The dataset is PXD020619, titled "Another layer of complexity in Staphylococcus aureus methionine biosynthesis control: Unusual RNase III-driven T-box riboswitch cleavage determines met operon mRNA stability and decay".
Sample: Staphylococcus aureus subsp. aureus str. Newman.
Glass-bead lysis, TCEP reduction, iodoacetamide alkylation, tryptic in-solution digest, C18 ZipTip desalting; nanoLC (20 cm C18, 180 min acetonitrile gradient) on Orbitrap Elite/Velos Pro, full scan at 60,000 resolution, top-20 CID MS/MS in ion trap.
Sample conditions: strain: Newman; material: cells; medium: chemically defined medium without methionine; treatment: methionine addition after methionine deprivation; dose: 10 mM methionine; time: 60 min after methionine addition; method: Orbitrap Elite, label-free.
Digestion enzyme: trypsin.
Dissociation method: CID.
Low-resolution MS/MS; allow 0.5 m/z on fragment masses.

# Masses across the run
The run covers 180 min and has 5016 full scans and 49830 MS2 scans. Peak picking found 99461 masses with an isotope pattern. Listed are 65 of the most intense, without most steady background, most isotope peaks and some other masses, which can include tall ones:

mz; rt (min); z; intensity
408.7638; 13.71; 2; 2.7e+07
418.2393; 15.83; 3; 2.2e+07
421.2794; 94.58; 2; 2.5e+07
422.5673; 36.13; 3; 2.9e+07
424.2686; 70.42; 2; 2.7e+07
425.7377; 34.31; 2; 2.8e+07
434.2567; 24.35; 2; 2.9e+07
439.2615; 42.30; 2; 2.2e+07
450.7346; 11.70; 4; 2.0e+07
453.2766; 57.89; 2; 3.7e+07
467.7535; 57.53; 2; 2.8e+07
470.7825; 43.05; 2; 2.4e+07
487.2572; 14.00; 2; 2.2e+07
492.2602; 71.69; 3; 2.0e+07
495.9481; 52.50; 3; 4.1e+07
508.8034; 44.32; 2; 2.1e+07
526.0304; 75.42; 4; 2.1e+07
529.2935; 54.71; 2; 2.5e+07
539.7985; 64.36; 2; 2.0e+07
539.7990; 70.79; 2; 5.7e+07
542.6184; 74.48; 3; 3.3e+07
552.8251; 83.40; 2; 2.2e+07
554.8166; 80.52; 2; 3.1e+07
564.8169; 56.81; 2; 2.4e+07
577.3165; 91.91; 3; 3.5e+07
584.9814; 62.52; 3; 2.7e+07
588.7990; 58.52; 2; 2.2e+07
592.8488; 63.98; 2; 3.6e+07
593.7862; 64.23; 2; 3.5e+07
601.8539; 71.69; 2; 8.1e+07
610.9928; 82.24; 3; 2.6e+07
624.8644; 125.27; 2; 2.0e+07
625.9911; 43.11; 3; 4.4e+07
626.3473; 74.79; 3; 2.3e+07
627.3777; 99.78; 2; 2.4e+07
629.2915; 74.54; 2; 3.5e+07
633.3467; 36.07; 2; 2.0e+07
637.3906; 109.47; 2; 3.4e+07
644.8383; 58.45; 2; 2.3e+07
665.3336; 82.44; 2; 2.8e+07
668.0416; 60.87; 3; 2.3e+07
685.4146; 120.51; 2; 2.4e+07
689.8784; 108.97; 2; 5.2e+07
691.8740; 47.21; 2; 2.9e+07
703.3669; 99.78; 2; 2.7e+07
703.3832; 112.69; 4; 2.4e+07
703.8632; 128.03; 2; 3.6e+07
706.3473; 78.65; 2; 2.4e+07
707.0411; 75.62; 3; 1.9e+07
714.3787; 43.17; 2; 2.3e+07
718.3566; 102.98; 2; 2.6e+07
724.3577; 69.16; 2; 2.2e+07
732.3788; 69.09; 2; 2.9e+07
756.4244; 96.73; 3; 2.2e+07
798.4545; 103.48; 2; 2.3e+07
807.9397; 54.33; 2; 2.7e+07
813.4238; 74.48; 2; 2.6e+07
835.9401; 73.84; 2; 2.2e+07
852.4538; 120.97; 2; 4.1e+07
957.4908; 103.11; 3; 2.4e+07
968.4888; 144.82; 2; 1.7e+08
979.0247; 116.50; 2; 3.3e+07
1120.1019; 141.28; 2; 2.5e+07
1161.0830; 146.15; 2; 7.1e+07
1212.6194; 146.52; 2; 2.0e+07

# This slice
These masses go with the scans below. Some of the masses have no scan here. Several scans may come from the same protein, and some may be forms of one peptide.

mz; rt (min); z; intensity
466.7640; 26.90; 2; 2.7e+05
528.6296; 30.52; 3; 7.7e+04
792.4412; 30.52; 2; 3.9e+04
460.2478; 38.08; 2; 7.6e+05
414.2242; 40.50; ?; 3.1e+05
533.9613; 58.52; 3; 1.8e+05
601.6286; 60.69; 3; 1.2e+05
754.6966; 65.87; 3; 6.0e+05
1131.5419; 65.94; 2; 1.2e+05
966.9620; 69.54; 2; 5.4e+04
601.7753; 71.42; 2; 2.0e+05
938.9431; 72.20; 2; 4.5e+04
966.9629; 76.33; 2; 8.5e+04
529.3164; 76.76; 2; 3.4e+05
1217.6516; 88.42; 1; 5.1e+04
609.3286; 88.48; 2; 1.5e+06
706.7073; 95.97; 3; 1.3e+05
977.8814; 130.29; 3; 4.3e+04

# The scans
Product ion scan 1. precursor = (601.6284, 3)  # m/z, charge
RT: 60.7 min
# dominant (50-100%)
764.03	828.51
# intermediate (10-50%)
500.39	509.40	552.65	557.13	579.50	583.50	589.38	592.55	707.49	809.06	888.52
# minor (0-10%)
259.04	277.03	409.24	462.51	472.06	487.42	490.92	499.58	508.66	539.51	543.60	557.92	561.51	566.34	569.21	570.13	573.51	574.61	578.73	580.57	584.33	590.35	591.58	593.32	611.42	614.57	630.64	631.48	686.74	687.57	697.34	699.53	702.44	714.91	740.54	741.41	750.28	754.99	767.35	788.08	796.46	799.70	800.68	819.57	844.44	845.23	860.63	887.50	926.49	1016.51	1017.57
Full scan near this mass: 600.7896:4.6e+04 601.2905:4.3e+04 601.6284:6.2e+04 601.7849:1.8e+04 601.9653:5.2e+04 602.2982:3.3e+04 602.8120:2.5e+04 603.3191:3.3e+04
Leading candidate: none found

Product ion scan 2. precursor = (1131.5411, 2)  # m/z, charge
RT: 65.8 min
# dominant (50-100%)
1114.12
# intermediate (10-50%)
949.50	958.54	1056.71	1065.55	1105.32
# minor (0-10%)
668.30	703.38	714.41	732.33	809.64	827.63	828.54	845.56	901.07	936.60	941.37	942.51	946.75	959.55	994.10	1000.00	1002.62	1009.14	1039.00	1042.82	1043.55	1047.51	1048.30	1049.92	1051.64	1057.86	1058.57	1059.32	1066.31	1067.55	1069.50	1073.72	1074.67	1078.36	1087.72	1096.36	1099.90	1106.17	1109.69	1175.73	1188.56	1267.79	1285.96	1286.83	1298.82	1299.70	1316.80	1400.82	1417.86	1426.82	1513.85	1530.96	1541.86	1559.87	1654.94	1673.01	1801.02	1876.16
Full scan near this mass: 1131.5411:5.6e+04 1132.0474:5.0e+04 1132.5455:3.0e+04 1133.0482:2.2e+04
Leading candidate: EEKTEDINQTKQDIQDTLN
Reliability: 99%
Protein: Uncharacterized protein (NCTC10702_01634, A0A380EGC0)
Peak annotations: 703.38 y6 | 714.41 b6-H2O | 732.33 b6 | 827.63 b7-H2O | 845.56 b7 | 942.51 b8-NH3 | 946.75 y8 | 949.50 b16-H2O^2 | 958.54 b16^2 | 959.55 b8 | 1002.62 y17^2 | 1056.71 y9-H2O | 1057.86 y9-H2O M+1 | 1065.55 b18^2 | 1074.67 y9 | 1087.72 b9 | 1175.73 y10 | 1188.56 b10 | 1286.83 y11-NH3 | 1298.82 b11-H2O | 1316.80 b11 | 1400.82 y12-NH3 | 1417.86 y12 | 1426.82 b12-H2O | 1513.85 y13-NH3 | 1530.96 y13 | 1541.86 b13-H2O | 1559.87 b13 | 1654.94 b14-H2O | 1673.01 b14 | 1801.02 b15

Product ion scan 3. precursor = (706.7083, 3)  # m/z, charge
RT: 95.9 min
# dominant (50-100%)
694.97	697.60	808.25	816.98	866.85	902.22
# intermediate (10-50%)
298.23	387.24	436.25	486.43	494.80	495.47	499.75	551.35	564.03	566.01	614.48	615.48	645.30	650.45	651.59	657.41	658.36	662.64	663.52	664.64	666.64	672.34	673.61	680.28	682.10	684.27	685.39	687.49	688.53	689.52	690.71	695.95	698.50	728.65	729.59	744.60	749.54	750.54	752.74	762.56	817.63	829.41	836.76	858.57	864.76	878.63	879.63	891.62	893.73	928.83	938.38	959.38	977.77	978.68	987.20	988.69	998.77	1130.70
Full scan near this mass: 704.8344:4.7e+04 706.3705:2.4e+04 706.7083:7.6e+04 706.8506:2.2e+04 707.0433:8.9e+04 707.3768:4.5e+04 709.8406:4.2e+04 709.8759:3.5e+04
Leading candidate: DSIAVESAKDNPYANLIAVK
Reliability: 99%
Protein: Lipoprotein (NWMN_0782, A0A0H3K6X5)
Peak annotations: 298.23 b3-H2O | 387.24 b4 | 486.43 b5 | 494.80 y9^2 | 566.01 b11^2 | 614.48 b12^2 | 657.41 y6 | 658.36 y6 M+1 | 673.61 y12^2 | 728.65 y7 | 752.74 y14^2 | 816.98 y15^2 | 866.85 y16^2 | 891.62 y8 | 902.22 y17^2 | 977.77 b19-H2O^2 | 988.69 y9 | 1130.70 b11

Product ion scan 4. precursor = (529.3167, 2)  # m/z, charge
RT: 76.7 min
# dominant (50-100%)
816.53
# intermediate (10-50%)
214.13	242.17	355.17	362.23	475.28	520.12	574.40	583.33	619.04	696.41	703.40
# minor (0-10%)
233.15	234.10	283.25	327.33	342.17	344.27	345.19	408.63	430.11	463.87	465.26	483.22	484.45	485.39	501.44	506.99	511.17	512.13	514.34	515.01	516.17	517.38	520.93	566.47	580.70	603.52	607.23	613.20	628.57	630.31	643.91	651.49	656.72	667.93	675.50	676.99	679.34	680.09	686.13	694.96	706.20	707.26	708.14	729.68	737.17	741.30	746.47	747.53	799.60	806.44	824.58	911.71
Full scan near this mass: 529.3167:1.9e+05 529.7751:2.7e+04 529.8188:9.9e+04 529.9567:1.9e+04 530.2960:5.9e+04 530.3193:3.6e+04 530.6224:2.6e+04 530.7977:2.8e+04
Leading candidate: [Carbamidomethyl]-ALIEVLQSK
Reliability: 80%
Competing matches: none of these - 20%
Protein: Lipoprotein (NWMN_0782, A0A0H3K6X5), if the peptide is right
Peak annotations: 214.13 a2 | 234.10 y2 | 242.17 b2 | 345.19 y3-NH3 | 355.17 b3 | 362.23 y3 | 465.26 y8^2 | 475.28 y4 | 484.45 b4 | 485.39 b4 M+1 | 520.12 precursor-H2O^2 | 574.40 y5 | 583.33 b5 | 696.41 b6 | 703.40 y6 | 816.53 y7 | 824.58 b7

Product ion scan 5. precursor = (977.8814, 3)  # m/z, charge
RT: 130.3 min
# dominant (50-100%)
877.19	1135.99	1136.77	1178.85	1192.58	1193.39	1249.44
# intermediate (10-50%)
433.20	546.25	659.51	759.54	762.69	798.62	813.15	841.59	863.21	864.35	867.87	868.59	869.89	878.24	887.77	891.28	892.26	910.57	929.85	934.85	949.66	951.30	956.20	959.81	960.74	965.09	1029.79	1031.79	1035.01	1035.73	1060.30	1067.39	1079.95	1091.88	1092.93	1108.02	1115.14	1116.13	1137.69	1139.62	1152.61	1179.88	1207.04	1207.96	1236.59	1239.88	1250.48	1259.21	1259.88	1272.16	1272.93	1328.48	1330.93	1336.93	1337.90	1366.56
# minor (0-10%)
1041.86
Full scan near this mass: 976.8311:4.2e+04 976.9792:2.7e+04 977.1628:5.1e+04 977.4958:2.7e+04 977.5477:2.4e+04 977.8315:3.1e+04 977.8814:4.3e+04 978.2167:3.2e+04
Leading candidate: VDKHSTGGVGDTTTLVLAPLVAAVDVPVAK with an M+1 precursor
Reliability: 60%
Competing matches: none of these - 40%
Protein: Pyrimidine-nucleoside phosphorylase (pdp, Q99SC3), if the peptide is right
Peak annotations: 798.62 y8 | 841.59 b17^2 | 864.35 b9-NH3 | 877.19 b18^2 | 1031.79 b21^2 | 1067.39 b22^2 | 1152.61 b24^2 | 1178.85 y12 | 1179.88 y12 M+1 | 1259.21 b26^2

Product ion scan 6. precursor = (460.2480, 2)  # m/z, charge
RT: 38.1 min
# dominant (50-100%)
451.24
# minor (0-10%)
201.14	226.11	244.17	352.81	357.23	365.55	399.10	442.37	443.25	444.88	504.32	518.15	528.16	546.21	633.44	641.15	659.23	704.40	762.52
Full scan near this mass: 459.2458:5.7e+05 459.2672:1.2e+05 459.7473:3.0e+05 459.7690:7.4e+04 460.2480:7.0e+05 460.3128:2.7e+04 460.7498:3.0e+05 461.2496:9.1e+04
Leading candidate: QSAEFLPK
Reliability: 99%
Protein: Lipoprotein (NWMN_0782, A0A0H3K6X5)
Peak annotations: 244.17 y2 | 357.23 y3 | 399.10 b4-NH3 | 451.24 precursor-H2O^2 | 504.32 y4 | 546.21 b5-NH3 | 659.23 b6-NH3 | 704.40 y6

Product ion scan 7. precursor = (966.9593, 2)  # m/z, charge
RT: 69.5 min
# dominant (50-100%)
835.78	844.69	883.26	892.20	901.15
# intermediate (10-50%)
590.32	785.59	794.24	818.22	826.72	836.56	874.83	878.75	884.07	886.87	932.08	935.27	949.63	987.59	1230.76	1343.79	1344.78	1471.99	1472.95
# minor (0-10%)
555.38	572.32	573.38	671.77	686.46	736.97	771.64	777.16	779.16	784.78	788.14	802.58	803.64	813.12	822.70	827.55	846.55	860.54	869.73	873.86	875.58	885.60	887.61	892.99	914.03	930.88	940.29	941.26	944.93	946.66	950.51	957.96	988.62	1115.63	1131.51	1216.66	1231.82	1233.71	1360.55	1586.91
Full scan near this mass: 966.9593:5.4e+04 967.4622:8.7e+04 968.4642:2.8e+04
Relative to scan 2, the neutral mass is about 329.16 Da lighter. Shared peaks include scan 2's y8. Moved by the same mass, divided by the ion's charge: scan 2's b11 to 987.59 (b8 here), b13 to 1230.76 (b10 here), b14 to 1343.79 (b11 here), b15 to 1471.99 (b12 here), b18^2 to 901.15 (b15^2 here).
Leading candidate: TEDINQTK[Carbamidomethyl]QDIQDTLN
Reliability: 85%
Competing matches: none of these - 15%
Protein: Uncharacterized protein (NCTC10702_01634, A0A380EGC0)
Peak annotations: 555.38 b5-H2O | 572.32 y5-H2O | 573.38 b5 | 590.32 y5 | 686.46 y6-NH3 | 785.59 b7-NH3 or y13-H2O^2 | 794.24 b13^2 or y13^2 | 802.58 b7 | 844.69 b14^2 | 901.15 b15^2 | 946.66 y8 | 987.59 b8 | 988.62 b8 M+1 | 1115.63 b9 | 1131.51 y9 | 1230.76 b10 | 1231.82 b10 M+1 | 1343.79 b11 | 1344.78 b11 M+1 | 1471.99 b12 | 1472.95 b12 M+1 | 1586.91 b13

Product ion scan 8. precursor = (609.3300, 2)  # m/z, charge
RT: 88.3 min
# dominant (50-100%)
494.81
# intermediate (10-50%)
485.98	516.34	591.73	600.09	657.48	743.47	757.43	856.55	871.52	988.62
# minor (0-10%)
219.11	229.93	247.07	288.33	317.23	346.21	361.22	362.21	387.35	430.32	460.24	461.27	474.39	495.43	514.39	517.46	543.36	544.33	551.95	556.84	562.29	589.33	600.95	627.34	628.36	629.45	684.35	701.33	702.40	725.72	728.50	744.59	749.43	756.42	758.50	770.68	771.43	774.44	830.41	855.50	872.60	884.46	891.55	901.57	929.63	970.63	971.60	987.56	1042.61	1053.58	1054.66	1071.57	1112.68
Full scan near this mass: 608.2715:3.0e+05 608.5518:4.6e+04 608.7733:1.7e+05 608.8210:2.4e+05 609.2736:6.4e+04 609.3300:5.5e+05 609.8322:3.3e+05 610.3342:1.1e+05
Relative to scan 3, the neutral mass is about 900.46 Da lighter. The peaks in common include scan 3's y6, y7, y8, y9 and y9^2.
Leading candidate: DNPYANLIAVK
Reliability: 99%
Protein: Lipoprotein (NWMN_0782, A0A0H3K6X5)
Peak annotations: 317.23 y3 | 430.32 y4 | 494.81 y9^2 | 544.33 b5-NH3 | 551.95 y10^2 | 657.48 y6 | 728.50 y7 | 771.43 b7-NH3 | 884.46 b8-NH3 | 891.55 y8 | 901.57 b8 | 970.63 y9-H2O | 988.62 y9 | 1053.58 b10-H2O | 1071.57 b10

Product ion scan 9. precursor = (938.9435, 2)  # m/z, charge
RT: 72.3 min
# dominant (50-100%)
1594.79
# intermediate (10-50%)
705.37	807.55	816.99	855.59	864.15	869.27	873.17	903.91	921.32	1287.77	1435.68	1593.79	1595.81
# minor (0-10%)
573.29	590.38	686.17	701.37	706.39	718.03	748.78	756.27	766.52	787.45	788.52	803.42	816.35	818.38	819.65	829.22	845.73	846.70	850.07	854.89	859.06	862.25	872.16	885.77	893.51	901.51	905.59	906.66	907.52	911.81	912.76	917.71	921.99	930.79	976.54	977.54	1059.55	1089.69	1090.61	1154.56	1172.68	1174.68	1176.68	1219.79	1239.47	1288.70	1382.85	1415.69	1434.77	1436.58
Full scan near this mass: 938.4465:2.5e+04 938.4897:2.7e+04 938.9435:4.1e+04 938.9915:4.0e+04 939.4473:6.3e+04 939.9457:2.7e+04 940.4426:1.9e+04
Against scan 7, this peptide measures about 56.03 Da lighter. Recurring here: that scan's y5. Moved by the same mass, divided by the ion's charge: that scan's b9 to 1059.55, b10 to 1174.68, b11 to 1287.77, b12 to 1415.69, b14^2 to 816.35.
Leading candidate: TEDINQTKQ[Deamidated]DIQDTLN
Reliability: 80%
Competing matches: TEDIN[Deamidated]QTKQDIQDTLN - 10%; TEDINQ[Deamidated]TKQDIQDTLN - 5%
The site of the modification is ambiguous.
Protein: Uncharacterized protein (NCTC10702_01634, A0A380EGC0)
Peak annotations for the first candidate: 590.38 y5 | 701.37 b6 | 816.35 b14^2 | 818.38 y7 | 873.17 b15^2 | 1059.55 b9 | 1174.68 b10 | 1176.68 y10 | 1287.77 b11 | 1288.70 b11 M+1 | 1415.69 b12

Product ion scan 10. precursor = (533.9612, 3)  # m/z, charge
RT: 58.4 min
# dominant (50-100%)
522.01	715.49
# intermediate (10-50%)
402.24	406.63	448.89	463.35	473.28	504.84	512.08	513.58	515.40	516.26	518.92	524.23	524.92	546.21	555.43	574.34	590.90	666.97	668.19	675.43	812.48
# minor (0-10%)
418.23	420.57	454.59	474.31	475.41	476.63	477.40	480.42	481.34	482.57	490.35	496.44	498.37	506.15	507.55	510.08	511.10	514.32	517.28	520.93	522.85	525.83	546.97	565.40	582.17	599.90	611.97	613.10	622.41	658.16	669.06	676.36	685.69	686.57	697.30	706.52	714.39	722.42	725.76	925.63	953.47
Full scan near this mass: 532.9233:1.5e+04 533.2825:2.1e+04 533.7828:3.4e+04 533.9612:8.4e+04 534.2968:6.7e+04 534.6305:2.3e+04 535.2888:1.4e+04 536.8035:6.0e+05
Leading candidate: no peptide assigned

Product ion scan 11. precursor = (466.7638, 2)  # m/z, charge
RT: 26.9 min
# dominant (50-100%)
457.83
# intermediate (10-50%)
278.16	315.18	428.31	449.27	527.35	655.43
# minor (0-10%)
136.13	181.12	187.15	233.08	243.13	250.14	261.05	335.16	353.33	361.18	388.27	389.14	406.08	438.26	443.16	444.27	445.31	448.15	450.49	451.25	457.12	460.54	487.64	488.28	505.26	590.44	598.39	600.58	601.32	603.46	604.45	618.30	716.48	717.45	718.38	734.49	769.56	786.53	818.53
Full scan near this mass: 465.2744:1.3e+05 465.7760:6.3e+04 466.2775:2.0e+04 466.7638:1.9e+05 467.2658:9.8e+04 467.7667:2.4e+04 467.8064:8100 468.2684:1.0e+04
Leading candidate: YNGAVIPAK
Reliability: 99%
Protein: Lipoprotein (NWMN_0782, A0A0H3K6X5)
Peak annotations: 261.05 b2-NH3 | 278.16 b2 | 315.18 y3 | 335.16 b3 | 389.14 b4-NH3 | 406.08 b4 | 428.31 y4 | 457.83 precursor-H2O^2 | 488.28 b5-NH3 | 505.26 b5 | 527.35 y5 | 598.39 y6 | 601.32 b6-NH3 | 618.30 b6 | 655.43 y7 | 769.56 y8

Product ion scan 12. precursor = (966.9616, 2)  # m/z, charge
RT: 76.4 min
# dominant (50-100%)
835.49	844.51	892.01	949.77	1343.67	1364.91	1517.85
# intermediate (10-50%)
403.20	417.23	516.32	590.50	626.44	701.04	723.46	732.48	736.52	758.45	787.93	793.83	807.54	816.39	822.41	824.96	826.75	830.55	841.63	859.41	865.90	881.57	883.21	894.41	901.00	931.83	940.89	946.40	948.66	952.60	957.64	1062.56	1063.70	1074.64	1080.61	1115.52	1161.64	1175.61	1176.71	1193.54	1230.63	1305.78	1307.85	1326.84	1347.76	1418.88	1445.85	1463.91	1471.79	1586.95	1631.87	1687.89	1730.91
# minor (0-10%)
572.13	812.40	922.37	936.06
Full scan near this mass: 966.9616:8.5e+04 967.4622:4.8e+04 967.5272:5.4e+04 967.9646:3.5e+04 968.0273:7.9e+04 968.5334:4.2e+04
Same precursor as scan 7, but 7 min later. A modification may sit on another residue here, which would move the fragments between the two sites. The peaks in common include that scan's b10, b11, b12, b13, b14^2, b15^2, y5 and y8.
Leading candidate: [Carbamidomethyl]-TEDINQTKQDIQDTLN
Reliability: 70%
Competing matches: none of these - 30%
Protein: Uncharacterized protein (NCTC10702_01634, A0A380EGC0), if the peptide is right
Peak annotations: 403.20 b3 | 516.32 b4 | 590.50 y5 | 736.52 b12^2 | 758.45 b6 | 844.51 b14^2 | 859.41 b7 | 901.00 b15^2 | 946.40 y8 | 1074.64 y9 | 1115.52 b9 | 1175.61 y10 | 1176.71 y10 M+1 | 1230.63 b10 | 1343.67 b11 | 1471.79 b12 | 1586.95 b13 | 1687.89 b14

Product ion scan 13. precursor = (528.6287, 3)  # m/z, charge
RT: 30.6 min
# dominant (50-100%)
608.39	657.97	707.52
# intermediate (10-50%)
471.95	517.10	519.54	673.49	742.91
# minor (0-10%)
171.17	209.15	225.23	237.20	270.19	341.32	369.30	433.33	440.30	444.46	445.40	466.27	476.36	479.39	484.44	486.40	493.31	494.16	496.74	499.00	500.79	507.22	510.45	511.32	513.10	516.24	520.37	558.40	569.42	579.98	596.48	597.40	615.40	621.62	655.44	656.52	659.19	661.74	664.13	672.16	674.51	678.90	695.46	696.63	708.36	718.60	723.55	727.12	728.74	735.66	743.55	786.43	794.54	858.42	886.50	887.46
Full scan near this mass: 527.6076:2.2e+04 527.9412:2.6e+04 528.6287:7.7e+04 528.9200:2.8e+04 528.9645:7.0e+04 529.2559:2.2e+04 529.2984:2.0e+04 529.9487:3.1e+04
Leading candidate: VAVVGQSGNLTPADKK
Reliability: 99%
Protein: Pyrimidine-nucleoside phosphorylase (pdp, Q99SC3)
Peak annotations: 171.17 b2 | 270.19 b3 | 369.30 b4 | 471.95 y14^3 or y9^2 | 516.24 y10^2 | 558.40 y5 | 608.39 y12^2 | 657.97 y13^2 | 707.52 y14^2 | 742.91 y15^2 | 886.50 y8

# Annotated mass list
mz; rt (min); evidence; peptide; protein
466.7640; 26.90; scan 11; YNGAVIPAK; Lipoprotein (A0A0H3K6X5)
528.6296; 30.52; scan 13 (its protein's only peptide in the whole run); VAVVGQSGNLTPADKK; pdp (rests on one peptide)
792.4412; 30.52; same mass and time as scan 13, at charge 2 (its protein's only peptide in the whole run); VAVVGQSGNLTPADKK; pdp (rests on one peptide)
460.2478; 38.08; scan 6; QSAEFLPK; Lipoprotein (A0A0H3K6X5)
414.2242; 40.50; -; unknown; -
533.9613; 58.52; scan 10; unknown; -
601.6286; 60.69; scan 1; unknown; -
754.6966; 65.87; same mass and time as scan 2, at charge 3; EEKTEDINQTKQDIQDTLN; Uncharacterized protein (A0A380EGC0)
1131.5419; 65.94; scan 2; EEKTEDINQTKQDIQDTLN; Uncharacterized protein (A0A380EGC0)
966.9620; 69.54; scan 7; TEDINQTK[Carbamidomethyl]QDIQDTLN; Uncharacterized protein (A0A380EGC0)
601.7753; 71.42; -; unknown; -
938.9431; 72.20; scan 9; TEDINQTKQ[Deamidated]DIQDTLN (site uncertain); Uncharacterized protein (A0A380EGC0)
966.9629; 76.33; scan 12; [Carbamidomethyl]-TEDINQTKQDIQDTLN (uncertain); Uncharacterized protein (A0A380EGC0), if the peptide is right
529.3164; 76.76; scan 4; [Carbamidomethyl]-ALIEVLQSK (uncertain); Lipoprotein (A0A0H3K6X5), if the peptide is right
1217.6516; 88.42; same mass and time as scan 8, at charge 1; DNPYANLIAVK; Lipoprotein (A0A0H3K6X5)
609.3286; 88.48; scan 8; DNPYANLIAVK; Lipoprotein (A0A0H3K6X5)
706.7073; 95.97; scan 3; DSIAVESAKDNPYANLIAVK; Lipoprotein (A0A0H3K6X5)
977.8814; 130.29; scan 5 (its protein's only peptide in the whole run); VDKHSTGGVGDTTTLVLAPLVAAVDVPVAK with an M+1 precursor (uncertain); pdp, if the peptide is right (rests on one peptide)

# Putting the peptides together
- Scans 2, 7 and 9: 2 peptides of Uncharacterized protein (NCTC10702_01634, A0A380EGC0). These scans cover residues 26-44 of its 44 residues. Scan 12 may belong here too.
- Scans 3, 6, 8 and 11: 4 peptides of Lipoprotein (NWMN_0782, A0A0H3K6X5). These scans cover residues 183-190, 217-236 and 265-273 of its 273 residues. Scan 4 may belong here too.